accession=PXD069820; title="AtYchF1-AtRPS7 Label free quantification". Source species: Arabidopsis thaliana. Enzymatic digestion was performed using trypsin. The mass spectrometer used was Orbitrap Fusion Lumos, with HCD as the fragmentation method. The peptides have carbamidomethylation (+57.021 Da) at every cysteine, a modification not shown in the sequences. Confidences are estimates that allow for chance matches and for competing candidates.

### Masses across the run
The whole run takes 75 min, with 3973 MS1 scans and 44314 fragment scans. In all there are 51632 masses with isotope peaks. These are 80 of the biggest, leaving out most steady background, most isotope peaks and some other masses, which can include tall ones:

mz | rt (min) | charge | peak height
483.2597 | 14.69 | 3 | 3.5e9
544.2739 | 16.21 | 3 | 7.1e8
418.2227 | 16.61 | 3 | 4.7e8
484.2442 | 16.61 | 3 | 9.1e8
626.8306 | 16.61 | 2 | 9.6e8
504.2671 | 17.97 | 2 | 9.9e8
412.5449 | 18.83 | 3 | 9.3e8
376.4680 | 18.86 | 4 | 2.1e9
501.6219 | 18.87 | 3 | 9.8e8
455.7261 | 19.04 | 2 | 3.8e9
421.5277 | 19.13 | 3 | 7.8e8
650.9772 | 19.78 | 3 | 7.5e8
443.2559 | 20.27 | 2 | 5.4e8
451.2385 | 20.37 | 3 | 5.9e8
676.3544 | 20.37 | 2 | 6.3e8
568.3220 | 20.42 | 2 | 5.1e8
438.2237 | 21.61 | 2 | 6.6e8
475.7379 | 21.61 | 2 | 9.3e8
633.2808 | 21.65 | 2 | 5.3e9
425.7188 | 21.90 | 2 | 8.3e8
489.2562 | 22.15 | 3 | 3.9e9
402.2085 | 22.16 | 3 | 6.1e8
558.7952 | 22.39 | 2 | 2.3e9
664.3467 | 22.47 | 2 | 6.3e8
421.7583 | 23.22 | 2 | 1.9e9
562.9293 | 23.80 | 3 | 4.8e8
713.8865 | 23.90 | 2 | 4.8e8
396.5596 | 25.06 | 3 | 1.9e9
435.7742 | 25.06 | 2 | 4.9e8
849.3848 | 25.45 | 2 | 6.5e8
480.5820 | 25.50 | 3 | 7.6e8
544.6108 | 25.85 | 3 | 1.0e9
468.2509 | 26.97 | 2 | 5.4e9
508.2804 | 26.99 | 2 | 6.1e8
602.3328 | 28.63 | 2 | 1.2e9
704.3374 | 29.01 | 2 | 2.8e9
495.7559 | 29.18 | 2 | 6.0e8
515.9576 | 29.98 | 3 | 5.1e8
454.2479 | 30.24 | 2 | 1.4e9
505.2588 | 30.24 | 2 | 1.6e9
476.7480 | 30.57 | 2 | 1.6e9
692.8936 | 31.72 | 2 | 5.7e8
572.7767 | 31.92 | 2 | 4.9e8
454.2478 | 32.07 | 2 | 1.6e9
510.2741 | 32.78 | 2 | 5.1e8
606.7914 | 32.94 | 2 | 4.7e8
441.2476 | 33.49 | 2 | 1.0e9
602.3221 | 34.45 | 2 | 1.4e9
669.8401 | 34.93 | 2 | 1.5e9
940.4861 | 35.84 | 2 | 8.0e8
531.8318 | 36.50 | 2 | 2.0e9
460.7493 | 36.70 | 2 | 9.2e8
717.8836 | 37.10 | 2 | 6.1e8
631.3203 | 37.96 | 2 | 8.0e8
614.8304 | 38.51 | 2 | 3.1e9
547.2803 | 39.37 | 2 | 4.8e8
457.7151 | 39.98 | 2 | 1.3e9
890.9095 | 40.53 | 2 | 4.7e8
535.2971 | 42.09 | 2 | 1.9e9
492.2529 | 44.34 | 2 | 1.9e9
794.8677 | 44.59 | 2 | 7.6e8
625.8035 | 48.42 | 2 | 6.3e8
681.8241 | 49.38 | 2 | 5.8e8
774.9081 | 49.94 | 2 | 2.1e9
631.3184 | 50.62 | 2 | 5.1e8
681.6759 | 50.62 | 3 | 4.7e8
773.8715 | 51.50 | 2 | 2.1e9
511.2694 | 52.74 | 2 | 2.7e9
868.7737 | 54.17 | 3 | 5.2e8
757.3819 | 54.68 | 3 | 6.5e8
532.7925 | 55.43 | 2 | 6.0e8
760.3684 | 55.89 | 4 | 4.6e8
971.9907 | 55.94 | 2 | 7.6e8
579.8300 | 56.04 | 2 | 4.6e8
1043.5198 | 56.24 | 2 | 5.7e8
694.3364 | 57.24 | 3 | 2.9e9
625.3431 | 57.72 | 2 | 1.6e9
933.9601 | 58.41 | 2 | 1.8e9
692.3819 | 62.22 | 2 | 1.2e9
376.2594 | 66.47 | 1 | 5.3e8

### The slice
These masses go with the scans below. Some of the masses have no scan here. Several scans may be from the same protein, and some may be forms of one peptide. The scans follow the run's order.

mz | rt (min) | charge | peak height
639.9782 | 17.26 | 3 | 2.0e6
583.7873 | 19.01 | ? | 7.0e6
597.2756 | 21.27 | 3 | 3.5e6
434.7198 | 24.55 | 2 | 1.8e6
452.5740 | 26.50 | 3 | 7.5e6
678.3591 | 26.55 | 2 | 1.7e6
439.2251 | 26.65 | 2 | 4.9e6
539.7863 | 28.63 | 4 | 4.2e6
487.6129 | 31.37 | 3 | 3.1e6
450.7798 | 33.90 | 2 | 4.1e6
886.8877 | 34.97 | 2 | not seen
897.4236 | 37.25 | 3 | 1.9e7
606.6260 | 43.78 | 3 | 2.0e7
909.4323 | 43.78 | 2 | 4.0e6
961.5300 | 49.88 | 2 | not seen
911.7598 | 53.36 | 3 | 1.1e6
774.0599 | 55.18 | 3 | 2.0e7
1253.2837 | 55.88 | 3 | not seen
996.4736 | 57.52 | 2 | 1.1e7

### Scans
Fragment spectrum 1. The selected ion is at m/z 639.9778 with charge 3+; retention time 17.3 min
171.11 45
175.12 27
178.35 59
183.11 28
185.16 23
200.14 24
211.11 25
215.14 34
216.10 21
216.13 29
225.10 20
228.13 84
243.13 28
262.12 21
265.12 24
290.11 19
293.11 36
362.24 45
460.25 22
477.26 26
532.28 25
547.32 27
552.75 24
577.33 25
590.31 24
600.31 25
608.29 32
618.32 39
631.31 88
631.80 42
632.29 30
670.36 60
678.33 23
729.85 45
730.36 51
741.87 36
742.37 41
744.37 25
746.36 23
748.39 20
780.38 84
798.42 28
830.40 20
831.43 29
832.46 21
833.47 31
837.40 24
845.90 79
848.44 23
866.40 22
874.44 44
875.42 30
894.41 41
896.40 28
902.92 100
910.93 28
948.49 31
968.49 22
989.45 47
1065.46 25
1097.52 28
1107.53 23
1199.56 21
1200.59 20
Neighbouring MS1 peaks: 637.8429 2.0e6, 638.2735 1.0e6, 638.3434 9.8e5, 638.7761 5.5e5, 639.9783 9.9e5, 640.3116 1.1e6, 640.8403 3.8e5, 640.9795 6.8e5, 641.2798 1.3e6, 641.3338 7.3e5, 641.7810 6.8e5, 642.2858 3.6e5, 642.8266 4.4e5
Identified fragments:
  200.14 a2
  211.11 b2-NH3
  228.13 b2
  362.24 y3
  477.26 y4
  600.31 y11 2+
  729.85 y13 2+
  730.36 y13 2+ 13C
  780.38 y14 2+
  833.47 y8
  845.90 y15 2+
  894.41 y16-NH3 2+
  902.92 y16 2+
  948.49 y9
Candidate: INMTCVNHDTGVVDSKK
Conf.: confident
Could also be: none in contention

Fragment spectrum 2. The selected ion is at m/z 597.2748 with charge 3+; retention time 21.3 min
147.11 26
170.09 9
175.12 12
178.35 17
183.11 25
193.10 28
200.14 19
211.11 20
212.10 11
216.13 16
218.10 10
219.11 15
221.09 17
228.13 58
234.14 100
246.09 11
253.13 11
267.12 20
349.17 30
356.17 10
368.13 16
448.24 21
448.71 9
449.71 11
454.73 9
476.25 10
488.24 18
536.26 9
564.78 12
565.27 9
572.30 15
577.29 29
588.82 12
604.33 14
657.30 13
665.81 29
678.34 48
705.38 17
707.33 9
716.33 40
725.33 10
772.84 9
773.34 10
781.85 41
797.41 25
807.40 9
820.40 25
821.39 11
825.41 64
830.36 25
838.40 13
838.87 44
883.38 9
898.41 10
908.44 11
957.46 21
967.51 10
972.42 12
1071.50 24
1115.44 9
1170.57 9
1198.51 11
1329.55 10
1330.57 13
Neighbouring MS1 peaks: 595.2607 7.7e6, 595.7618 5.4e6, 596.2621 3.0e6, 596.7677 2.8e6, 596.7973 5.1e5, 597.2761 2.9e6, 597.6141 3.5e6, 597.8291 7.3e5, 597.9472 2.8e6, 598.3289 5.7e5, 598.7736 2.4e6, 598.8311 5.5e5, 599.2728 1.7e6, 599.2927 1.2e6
Against scan 1, the neutral mass is about 128.11 Da lighter. Recurring here: scan 1's b2. Moved by the same mass, divided by the ion's charge: that scan's y8 to 705.38 (y7 here), y9 to 820.40 (y8 here), y11 2+ to 536.26 (y10 2+ here), y13 2+ to 665.81 (y12 2+ here), y14 2+ to 716.33 (y13 2+ here).
Identified fragments:
  147.11 y1
  200.14 a2
  211.11 b2-NH3
  216.13 y2-H2O
  218.10 int NM-CO
  228.13 b2
  234.14 y2
  246.09 int NM
  349.17 y3
  448.24 y4
  536.26 y10 2+
  604.33 y6
  657.30 y12-NH3 2+
  665.81 y12 2+
  705.38 y7
  707.33 y13-H2O 2+
  716.33 y13 2+
  772.84 y14-H2O 2+
  773.34 y14-H2O 2+ 13C
  781.85 y14 2+
  820.40 y8
  830.36 y15-NH3 2+
  838.87 y15 2+
  957.46 y9
  1071.50 y10
  1170.57 y11
Candidate: INMTCVNHDTGVVDSK
Conf.: probable
Could also be: none in contention

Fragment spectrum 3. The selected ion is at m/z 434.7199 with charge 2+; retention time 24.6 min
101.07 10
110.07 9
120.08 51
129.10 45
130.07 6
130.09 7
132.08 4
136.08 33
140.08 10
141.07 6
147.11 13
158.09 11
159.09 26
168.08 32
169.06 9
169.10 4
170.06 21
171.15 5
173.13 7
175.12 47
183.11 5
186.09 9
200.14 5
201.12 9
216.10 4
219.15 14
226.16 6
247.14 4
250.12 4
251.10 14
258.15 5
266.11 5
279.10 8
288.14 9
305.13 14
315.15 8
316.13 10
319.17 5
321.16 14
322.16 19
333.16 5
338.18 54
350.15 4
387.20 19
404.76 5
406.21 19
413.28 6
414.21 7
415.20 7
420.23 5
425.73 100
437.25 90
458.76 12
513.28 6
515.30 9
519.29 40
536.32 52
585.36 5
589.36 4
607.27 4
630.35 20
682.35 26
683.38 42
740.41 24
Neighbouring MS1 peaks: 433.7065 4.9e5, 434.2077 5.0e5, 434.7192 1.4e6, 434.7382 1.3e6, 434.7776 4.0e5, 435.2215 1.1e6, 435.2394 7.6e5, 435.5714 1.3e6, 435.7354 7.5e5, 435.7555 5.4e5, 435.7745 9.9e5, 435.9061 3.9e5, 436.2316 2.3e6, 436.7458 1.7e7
Identified fragments:
  136.08 immonium Y
  158.09 y1-NH3
  159.09 immonium W
  175.12 y1
  258.15 int LSG
  319.17 y3
  322.16 a2
  350.15 b2
  406.21 y4
  519.29 y5
  682.35 y6
Candidate: WYLSGSR
Conf.: confident
Could also be: none in contention
Apparently also in the isolation window: QGFVVYR [z=2] - b2 186.09, b3 333.16, y2 338.18, y3 437.25, y4 536.32, y5 683.38, y6 740.41

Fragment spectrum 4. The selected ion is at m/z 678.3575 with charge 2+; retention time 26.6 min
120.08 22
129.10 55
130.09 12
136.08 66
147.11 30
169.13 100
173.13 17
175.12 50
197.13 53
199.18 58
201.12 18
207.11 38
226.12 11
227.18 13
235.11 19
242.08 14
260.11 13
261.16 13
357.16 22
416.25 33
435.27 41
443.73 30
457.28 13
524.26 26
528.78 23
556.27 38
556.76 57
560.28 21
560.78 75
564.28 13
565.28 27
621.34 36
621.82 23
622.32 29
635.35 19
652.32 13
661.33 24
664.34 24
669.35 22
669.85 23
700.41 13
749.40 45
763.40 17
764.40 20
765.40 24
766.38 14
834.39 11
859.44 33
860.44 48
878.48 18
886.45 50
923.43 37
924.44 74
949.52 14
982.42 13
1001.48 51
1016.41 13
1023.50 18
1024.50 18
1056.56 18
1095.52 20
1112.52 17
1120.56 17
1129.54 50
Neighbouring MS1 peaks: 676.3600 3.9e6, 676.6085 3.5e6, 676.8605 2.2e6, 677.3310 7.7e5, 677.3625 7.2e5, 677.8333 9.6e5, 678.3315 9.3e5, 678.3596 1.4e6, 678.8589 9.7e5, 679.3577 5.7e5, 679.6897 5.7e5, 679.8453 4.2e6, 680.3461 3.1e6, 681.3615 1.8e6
Identified fragments:
  120.08 immonium F
  175.12 y1
  199.18 a2
  227.18 b2
  435.27 y3
  443.73 y7 2+
  556.27 y9-H2O 2+
  556.76 y9-NH3 2+
  565.28 y9 2+
  621.34 y5
  621.82 y10 2+
  622.32 y10 2+ 13C
  669.35 precursor-H2O 2+
  669.85 precursor-H2O 2+ 13C
  749.40 y6
  886.45 y7
  1001.48 y8
  1112.52 y9-NH3
  1129.54 y9
Candidate: LIQDHQADFLR
Conf.: confident
Could also be: none in contention
Apparently also in the isolation window: YAPVCVTM(ox)PTAK [z=2] - y1 147.11, b2 235.11, y4 416.25, y6 664.34, y7 763.40, y8 923.43

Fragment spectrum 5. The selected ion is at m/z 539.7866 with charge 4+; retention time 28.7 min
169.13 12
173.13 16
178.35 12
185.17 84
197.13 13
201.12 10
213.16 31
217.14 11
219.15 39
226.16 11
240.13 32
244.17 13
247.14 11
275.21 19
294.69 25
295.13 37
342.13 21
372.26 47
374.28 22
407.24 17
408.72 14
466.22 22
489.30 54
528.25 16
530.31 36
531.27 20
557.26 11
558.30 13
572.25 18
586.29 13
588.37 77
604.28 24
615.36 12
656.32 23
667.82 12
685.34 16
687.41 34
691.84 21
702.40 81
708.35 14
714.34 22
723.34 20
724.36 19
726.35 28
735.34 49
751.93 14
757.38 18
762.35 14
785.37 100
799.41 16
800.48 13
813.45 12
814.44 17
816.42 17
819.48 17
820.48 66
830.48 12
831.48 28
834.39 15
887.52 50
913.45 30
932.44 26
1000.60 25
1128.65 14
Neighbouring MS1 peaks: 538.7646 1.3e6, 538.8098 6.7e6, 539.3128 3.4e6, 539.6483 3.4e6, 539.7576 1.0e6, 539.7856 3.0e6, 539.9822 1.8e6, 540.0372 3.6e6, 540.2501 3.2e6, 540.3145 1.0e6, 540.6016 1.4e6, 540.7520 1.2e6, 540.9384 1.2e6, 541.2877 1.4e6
Identified fragments:
  275.21 y2
  294.69 y5 2+
  342.13 int PED
  374.28 y3
  489.30 y4
  558.30 y10 2+
  572.25 b5
  588.37 y5
  685.34 b6
  691.84 b12 2+
  726.35 b13-H2O 2+
  735.34 b13 2+
  913.45 b8
Candidate: GTHFEIEVKPEDSVVDVKK
Conf.: confident
Could also be: none in contention
Apparently also in the isolation window: IVSSTGALSLSEVPKK [z=3] - b2 213.16, y3 372.26, y6 687.41, y8 887.52, y9 1000.60

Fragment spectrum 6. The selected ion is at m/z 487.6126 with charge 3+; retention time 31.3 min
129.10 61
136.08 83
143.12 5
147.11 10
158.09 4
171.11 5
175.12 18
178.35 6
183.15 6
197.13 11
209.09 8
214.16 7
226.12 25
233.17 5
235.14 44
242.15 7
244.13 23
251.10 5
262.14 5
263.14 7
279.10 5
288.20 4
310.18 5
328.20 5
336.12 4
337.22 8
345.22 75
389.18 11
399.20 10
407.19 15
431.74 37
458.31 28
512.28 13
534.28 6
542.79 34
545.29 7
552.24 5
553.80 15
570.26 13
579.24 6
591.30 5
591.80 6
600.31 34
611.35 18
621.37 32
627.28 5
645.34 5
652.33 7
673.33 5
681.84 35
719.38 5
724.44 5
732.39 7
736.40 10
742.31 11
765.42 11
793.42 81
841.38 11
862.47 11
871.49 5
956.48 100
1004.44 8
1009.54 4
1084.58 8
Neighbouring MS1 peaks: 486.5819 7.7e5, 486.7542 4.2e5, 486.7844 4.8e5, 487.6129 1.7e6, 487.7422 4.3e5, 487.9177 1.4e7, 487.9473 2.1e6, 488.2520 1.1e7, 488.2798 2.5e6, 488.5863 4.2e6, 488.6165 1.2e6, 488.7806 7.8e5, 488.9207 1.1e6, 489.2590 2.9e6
Identified fragments:
  129.10 y1-H2O
  147.11 y1
  214.16 a2
  242.15 b2
  244.13 y2-H2O
  262.14 y2
  337.22 b3-H2O
  399.20 y3
  512.28 y4
  545.29 y10-NH3 2+
  553.80 y10 2+
  611.35 y5
  719.38 b7-H2O
  724.44 y6
  1009.54 y9
Candidate: QILPNGNIVLHDK
Conf.: probable
Could also be: none in contention

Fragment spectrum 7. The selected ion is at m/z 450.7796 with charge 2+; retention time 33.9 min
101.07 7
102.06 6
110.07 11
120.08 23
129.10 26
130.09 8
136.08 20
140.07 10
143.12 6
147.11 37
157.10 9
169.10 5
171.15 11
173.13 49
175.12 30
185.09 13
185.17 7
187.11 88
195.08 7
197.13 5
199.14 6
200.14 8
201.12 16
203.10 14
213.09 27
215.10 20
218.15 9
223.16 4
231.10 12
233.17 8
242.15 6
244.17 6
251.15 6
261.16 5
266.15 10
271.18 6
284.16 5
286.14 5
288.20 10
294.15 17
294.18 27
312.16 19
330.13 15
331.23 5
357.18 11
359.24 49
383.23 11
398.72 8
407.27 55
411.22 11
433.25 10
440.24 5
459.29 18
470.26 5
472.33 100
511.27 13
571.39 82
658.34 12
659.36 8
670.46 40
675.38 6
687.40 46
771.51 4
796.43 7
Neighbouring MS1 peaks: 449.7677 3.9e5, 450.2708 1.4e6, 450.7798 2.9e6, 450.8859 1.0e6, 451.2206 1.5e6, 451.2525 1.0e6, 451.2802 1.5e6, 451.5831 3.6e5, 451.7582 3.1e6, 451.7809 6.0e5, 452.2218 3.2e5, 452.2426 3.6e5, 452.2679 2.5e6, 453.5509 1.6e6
Identified fragments:
  102.06 a1
  175.12 y1
  203.10 a2
  213.09 b2-H2O
  231.10 b2
  271.18 y2-NH3
  288.20 y2
  312.16 b3-H2O
  359.24 y3
  411.22 b4-H2O
  472.33 y4
  571.39 y5
  670.46 y6
  771.51 y7
Candidate: ETVVLALR
Conf.: confident
Could also be: none in contention
Apparently also in the isolation window: DVDIGALAK [z=2] - y1 147.11, b2 215.10, y2 218.15, b3 330.13, y3 331.23, y5 459.29, y7 687.40

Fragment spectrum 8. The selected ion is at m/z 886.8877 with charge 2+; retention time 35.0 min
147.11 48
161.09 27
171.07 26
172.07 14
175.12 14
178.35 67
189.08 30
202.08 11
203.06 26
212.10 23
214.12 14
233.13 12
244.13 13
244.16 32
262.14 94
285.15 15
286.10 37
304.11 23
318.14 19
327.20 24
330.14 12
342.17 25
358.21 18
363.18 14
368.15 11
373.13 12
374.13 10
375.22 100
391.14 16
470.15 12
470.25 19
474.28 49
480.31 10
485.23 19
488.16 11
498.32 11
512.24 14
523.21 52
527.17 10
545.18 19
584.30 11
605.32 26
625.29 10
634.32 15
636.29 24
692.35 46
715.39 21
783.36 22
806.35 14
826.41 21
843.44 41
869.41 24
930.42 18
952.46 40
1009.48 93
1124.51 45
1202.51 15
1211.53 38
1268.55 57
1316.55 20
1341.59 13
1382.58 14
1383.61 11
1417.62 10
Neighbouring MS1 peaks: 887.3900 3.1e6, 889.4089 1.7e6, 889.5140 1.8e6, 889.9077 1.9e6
Identified fragments:
  147.11 y1
  161.09 a2
  171.07 b2-H2O
  189.08 b2
  244.13 y2-H2O
  262.14 y2
  286.10 b3-H2O
  304.11 b3
  318.14 int GPY
  373.13 b4-H2O
  374.13 int DSNG
  375.22 y3
  391.14 b4
  474.28 y4
  488.16 b5-NH3
  545.18 b6-NH3
  605.32 y5
  692.35 y6
  952.46 y8
  1009.48 y9
  1124.51 y10
  1211.53 y11
  1268.55 y12
  1382.58 y13
Candidate: TSDSNGSDGPYSMVLDK
Conf.: confident
Could also be: none in contention

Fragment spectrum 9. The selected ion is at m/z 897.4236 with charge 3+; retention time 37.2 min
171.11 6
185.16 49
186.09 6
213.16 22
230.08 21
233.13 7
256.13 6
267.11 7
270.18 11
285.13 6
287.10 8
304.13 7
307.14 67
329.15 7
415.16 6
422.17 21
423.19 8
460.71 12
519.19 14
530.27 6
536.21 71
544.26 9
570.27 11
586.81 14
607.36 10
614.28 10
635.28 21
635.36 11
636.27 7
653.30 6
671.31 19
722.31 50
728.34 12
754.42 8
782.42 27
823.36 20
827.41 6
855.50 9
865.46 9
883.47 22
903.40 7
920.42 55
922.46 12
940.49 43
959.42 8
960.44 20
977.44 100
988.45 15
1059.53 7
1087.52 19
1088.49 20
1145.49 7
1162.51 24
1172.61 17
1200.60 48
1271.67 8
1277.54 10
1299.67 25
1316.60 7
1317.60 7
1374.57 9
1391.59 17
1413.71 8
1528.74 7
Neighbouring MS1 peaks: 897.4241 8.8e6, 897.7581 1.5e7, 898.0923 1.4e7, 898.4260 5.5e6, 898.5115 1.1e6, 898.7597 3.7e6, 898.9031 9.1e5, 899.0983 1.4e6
Identified fragments:
  185.16 a2
  186.09 int GQ
  213.16 b2
  230.08 int ND
  256.13 int TGP
  267.11 int EH
  270.18 b3
  285.13 int HF
  287.10 int NDG
  307.14 y2
  329.15 int VND
  415.16 int NDGQ
  422.17 y3
  460.71 y8 2+
  519.19 y4-NH3
  536.21 y4
  614.28 int PTSVND
  635.28 y5
  722.31 y6
  754.42 a7
  782.42 b7
  823.36 y7
  865.46 b8-H2O
  883.47 b8
  920.42 y8
  940.49 b9
  959.42 y9-H2O
  977.44 y9
  1145.49 y11-NH3
  1162.51 y11
  1172.61 a11
  1200.60 b11
  1271.67 a12
  1277.54 y12
  1299.67 b12
  1391.59 y13
  1413.71 b13
  1528.74 b14
Candidate: IVGVEHFTGPYVNDGQGPTSVNDCK
Conf.: confident
Could also be: none in contention

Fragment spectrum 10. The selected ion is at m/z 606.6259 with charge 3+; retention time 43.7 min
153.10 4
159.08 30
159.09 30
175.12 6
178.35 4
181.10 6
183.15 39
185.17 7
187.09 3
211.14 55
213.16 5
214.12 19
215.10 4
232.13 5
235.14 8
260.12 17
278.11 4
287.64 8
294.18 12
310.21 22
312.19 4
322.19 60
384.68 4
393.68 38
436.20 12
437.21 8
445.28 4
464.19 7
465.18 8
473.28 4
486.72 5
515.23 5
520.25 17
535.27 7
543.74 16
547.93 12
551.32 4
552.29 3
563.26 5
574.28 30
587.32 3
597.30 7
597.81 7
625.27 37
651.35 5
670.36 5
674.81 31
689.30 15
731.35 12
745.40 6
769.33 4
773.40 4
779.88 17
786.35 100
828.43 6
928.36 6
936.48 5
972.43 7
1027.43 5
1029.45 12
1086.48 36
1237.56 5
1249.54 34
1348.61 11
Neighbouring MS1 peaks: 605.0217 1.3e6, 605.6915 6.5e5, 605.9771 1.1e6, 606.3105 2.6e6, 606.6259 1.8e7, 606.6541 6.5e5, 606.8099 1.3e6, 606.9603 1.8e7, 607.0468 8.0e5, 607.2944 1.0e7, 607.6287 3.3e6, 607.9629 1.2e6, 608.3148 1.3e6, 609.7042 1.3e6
Identified fragments:
  159.08 b2
  159.09 immonium W
  175.12 y1
  183.15 int PL-CO
  185.17 int LV-CO
  211.14 int PL
  213.16 int LV
  232.13 a3
  260.12 b3
  278.11 int YGG
  287.64 y4 2+
  294.18 int TPL-H2O
  310.21 int PLV
  312.19 int TPL
  322.19 y2
  384.68 y6-H2O 2+
  393.68 y6 2+
  437.21 y3
  464.19 int YGGW
  465.18 int PDHD
  473.28 int PLVY
  486.72 y7 2+
  515.23 y8 2+
  520.25 y13 3+
  543.74 y9 2+
  551.32 b6-H2O
  574.28 y4
  587.32 int PLVYGG
  625.27 y10 2+
  674.81 y11 2+
  689.30 y5
  731.35 y12 2+
  769.33 y6-NH3
  779.88 y13 2+
  786.35 y6
  828.43 b9-H2O
  972.43 y7
  1029.45 y8
  1086.48 y9
  1249.54 y10
  1348.61 y11
Candidate: TGTPLVYGGWPDHDFR
Conf.: confident
Could also be: none in contention

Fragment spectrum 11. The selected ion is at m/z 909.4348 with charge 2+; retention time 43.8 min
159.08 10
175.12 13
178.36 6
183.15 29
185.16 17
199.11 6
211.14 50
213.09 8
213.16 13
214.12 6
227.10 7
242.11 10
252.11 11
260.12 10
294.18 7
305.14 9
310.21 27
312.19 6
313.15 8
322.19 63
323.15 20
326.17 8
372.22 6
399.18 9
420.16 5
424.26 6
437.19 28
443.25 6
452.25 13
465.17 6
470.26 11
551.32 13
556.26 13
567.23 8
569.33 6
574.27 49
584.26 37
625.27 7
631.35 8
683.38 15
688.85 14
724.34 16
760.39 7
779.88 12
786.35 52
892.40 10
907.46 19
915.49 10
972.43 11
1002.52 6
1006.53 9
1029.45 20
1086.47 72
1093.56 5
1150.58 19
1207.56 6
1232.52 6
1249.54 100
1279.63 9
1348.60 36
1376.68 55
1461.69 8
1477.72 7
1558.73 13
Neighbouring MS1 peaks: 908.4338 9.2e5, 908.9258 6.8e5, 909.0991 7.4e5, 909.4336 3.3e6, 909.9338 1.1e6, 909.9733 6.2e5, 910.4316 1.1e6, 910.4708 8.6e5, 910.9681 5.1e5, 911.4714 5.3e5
Same neutral mass as scan 10, at another charge and at about the same time. The peaks in common include scan 10's y6, y7, y8, y9, y10, y10 2+, y11 and y13 2+.
Identified fragments:
  159.08 b2
  175.12 y1
  183.15 int PL-CO
  185.16 int LV-CO
  199.11 int TP
  211.14 int PL
  213.09 int PD
  213.16 int LV
  242.11 b3-H2O
  260.12 b3
  294.18 int TPL-H2O
  310.21 int PLV
  312.19 int TPL
  322.19 y2
  452.25 b5-H2O
  465.17 int PDHD
  470.26 b5
  551.32 b6-H2O
  556.26 y4-H2O
  569.33 b6
  574.27 y4
  625.27 y10 2+
  779.88 y13 2+
  786.35 y6
  972.43 y7
  1029.45 y8
  1086.47 y9
  1232.52 y10-NH3
  1249.54 y10
  1348.60 y11
  1461.69 y12
  1558.73 y13
Candidate: TGTPLVYGGWPDHDFR
Conf.: confident
Could also be: none in contention

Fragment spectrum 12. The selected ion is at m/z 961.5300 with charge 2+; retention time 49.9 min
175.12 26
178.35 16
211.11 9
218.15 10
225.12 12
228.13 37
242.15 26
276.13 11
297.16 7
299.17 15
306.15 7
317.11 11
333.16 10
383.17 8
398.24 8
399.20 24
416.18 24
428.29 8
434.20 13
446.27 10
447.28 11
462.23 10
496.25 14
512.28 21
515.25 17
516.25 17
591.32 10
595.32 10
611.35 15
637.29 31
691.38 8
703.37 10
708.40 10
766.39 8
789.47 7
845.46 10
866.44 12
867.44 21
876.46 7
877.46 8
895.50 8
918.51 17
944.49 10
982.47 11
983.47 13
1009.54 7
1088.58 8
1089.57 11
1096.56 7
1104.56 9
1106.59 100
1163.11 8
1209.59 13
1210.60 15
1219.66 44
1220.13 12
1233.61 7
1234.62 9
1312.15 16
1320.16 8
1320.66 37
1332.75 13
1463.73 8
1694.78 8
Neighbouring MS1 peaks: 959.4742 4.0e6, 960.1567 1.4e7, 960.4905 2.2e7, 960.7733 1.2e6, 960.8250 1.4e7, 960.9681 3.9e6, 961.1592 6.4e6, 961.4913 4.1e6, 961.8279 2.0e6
Against scan 6, this peptide measures about 461.23 Da heavier. The peaks in common include that scan's y3, y4, y5 and y9. Shifted by that mass: scan 6's b2 to 703.37 (b7 here).
Identified fragments:
  297.16 b4-H2O
  306.15 int TGF
  333.16 int GFQ
  383.17 int PNGN
  399.20 y3
  434.20 int TGFQ
  462.23 b5
  496.25 int PNGNI
  512.28 y4
  595.32 int PNGNIV
  611.35 y5
  703.37 b7
  895.50 y8
  1009.54 y9
  1088.58 y10-H2O
  1089.57 y10-NH3
  1106.59 y10
  1219.66 y11
  1332.75 y12
Candidate: GVTGFQILPNGNIVLHDK
Conf.: confident
Could also be: none in contention

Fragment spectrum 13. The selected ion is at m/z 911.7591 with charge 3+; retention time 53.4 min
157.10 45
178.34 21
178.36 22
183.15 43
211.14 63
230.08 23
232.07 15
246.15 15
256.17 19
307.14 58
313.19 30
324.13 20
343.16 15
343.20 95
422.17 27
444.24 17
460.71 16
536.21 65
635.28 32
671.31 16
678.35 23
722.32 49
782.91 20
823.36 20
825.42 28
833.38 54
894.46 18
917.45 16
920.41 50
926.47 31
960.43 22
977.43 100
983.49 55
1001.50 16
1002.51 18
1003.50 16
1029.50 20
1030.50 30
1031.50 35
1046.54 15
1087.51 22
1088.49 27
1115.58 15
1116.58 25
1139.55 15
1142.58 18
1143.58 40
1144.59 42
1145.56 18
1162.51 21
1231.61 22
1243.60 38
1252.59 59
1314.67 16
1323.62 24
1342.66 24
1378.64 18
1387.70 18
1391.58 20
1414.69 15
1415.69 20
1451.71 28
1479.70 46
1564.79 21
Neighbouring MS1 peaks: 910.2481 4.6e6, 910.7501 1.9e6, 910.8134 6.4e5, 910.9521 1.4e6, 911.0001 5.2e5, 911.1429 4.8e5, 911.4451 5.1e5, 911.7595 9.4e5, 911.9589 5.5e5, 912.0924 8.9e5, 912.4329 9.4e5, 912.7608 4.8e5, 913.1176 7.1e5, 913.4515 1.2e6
Against scan 9, the neutral mass is about 43.01 Da heavier. Shared peaks include that scan's y5, y6, y7, y8, y8 2+, y9, y11 and y13. Shifted by that mass: scan 9's b2 to 256.17, b3 to 313.19, b7 to 825.42, b8 to 926.47, b9 to 983.49.
Identified fragments:
  157.10 b1
  230.08 int ND
  256.17 b2
  307.14 y2
  313.19 b3
  343.16 int GPTS
  422.17 y3
  460.71 y8 2+
  536.21 y4
  635.28 y5
  678.35 b6
  722.32 y6
  823.36 y7
  825.42 b7
  920.41 y8
  926.47 b8
  977.43 y9
  983.49 b9
  1162.51 y11
  1243.60 b11
  1391.58 y13
Candidate: (carb)-IVGVEHFTGPYVNDGQGPTSVNDCK
Conf.: probable
Could also be: none in contention

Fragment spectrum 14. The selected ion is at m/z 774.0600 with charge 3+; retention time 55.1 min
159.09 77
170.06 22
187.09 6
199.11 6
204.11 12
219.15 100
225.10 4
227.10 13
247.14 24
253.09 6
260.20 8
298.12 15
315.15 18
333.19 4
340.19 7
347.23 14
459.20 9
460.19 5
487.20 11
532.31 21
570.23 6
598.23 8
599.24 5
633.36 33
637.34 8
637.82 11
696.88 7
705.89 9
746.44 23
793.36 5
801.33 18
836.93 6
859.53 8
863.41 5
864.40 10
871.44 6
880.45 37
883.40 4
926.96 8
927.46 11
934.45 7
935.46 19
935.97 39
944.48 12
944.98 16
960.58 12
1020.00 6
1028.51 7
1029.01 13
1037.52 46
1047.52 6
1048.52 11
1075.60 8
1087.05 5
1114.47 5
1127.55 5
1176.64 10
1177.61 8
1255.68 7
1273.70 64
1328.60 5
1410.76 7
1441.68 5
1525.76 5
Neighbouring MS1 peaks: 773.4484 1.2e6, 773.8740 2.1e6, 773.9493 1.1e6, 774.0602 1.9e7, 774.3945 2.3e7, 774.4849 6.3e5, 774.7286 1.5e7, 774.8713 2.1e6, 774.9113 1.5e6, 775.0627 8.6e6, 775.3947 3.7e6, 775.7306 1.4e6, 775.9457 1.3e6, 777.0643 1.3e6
Identified fragments:
  159.09 immonium W
  199.11 int PT
  219.15 a2
  225.10 int DH-CO
  247.14 b2
  253.09 int DH
  260.20 y2
  315.15 int WQ
  347.23 y3
  487.20 int SFDH
  532.31 y5
  633.36 y6
  696.88 y13-H2O 2+
  705.89 y13 2+
  746.44 y7
  836.93 y15 2+
  859.53 y8
  871.44 y16-H2O 2+
  880.45 y16 2+
  935.97 y17-NH3 2+
  944.48 y17 2+
  944.98 y17 2+ 13C
  960.58 y9
  1028.51 y18-H2O 2+
  1029.01 y18-NH3 2+
  1037.52 y18 2+
  1075.60 y10
  1087.05 y19 2+
  1273.70 y12
  1410.76 y13
Candidate: FVWQSFDHPTDTLLTGQSLK
Conf.: confident
Could also be: none in contention

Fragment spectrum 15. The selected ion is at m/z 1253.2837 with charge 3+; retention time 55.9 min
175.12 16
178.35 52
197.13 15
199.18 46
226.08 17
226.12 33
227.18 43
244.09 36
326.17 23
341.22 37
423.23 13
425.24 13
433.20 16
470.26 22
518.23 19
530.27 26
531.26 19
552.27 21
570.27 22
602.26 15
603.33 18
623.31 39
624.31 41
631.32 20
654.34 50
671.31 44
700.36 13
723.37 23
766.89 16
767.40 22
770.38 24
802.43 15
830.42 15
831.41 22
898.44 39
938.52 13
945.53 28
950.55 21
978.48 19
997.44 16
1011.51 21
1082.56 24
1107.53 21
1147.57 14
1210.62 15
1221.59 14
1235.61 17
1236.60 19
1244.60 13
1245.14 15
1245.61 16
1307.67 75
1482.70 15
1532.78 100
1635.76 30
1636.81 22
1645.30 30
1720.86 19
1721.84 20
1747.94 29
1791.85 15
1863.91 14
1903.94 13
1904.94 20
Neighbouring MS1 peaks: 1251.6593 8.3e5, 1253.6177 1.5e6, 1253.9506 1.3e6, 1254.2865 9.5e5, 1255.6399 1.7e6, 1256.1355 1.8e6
Identified fragments:
  175.12 y1
  197.13 int PV
  199.18 a2
  226.08 int NE-H2O
  226.12 int PQ
  227.18 b2
  244.09 int NE
  326.17 int EPV
  341.22 b3
  433.20 y3
  470.26 b4
  570.27 y4
  654.34 y11 2+
  671.31 y5
  766.89 y13 2+
  767.40 y13 2+ 13C
  770.38 y6
  898.44 y7
  1011.51 y8
  1082.56 y9
  1210.62 y10
  1307.67 y11
  1532.78 y13
  1636.81 b17
Candidate: LINEPVEGGGESGNLLGQMAAGMPQPQAIQVTHEER
Conf.: probable
Could also be: none in contention

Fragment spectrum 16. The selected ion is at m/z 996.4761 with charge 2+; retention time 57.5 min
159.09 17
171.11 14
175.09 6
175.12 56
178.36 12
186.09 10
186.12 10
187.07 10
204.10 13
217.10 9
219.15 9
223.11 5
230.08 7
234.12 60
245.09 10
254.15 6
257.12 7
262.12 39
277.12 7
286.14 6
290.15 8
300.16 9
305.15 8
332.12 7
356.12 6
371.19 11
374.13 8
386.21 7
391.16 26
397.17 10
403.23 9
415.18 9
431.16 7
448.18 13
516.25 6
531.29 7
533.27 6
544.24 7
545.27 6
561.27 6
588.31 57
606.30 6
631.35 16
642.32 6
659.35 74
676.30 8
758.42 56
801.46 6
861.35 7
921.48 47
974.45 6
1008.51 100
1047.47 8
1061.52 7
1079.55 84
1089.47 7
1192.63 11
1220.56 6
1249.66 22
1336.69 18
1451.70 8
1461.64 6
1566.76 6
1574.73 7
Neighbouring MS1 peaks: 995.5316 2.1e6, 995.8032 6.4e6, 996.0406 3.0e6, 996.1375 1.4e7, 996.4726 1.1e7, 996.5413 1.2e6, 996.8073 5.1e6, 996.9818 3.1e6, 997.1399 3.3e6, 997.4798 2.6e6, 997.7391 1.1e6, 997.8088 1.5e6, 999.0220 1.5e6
Identified fragments:
  159.09 immonium W
  186.09 y2-H2O
  187.07 y2-NH3
  204.10 y2
  219.15 a2
  305.15 y3
  533.27 y10-NH3 2+
  1047.47 b8
  1461.64 b12
  1574.73 b13
Candidate: FVWQSFDHPTDTLLTGQ
Conf.: possible
Could also be: none in contention

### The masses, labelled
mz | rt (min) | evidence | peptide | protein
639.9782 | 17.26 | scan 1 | INMTCVNHDTGVVDSKK | UEV1C
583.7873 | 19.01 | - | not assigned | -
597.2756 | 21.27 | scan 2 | INMTCVNHDTGVVDSK | UEV1C
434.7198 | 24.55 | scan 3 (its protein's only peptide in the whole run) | WYLSGSR | CHI3 (rests on one peptide)
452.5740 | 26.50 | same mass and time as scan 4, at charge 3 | LIQDHQADFLR | RAD23C
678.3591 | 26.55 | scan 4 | LIQDHQADFLR | RAD23C
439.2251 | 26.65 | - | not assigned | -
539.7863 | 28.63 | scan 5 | GTHFEIEVKPEDSVVDVKK | RAD23C
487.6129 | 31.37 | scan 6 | QILPNGNIVLHDK | At1g78830
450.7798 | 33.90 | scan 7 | ETVVLALR | RAD23C
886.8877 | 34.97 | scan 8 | TSDSNGSDGPYSMVLDK | At1g78830
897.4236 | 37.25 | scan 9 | IVGVEHFTGPYVNDGQGPTSVNDCK | At1g78830 (or a close relative)
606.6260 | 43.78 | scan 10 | TGTPLVYGGWPDHDFR | At1g78830
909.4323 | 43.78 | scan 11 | TGTPLVYGGWPDHDFR | At1g78830
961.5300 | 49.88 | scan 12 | GVTGFQILPNGNIVLHDK | At1g78830
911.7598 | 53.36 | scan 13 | (carb)-IVGVEHFTGPYVNDGQGPTSVNDCK | At1g78830 (or a close relative)
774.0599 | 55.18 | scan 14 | FVWQSFDHPTDTLLTGQSLK | At1g78830
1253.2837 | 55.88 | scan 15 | LINEPVEGGGESGNLLGQMAAGMPQPQAIQVTHEER | RAD23C
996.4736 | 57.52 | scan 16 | FVWQSFDHPTDTLLTGQ (uncertain) | At1g78830, if the peptide is right

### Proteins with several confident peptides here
- Scans 1 and 2: 2 peptides of Ubiquitin-conjugating enzyme E2 variant 1C (UEV1C, Q9SJ44). These scans cover residues 88-104 of its 145 residues.
- Scans 4, 5, 7 and 15: 4 peptides of Ubiquitin receptor RAD23c (RAD23C, Q84L31). These scans cover residues 10-28, 205-212 and 330-376 of its 419 residues.
- Scans 6, 8, 9, 10, 11, 12, 13 and 14: 6 peptides of EP1-like glycoprotein 2 (At1g78830, Q9ZVA2). These scans cover residues 136-153, 157-176, 187-203, 213-228 and 387-411 of its 455 residues. 1 of the peptides could also come from a close relative. Scan 16 may belong here too.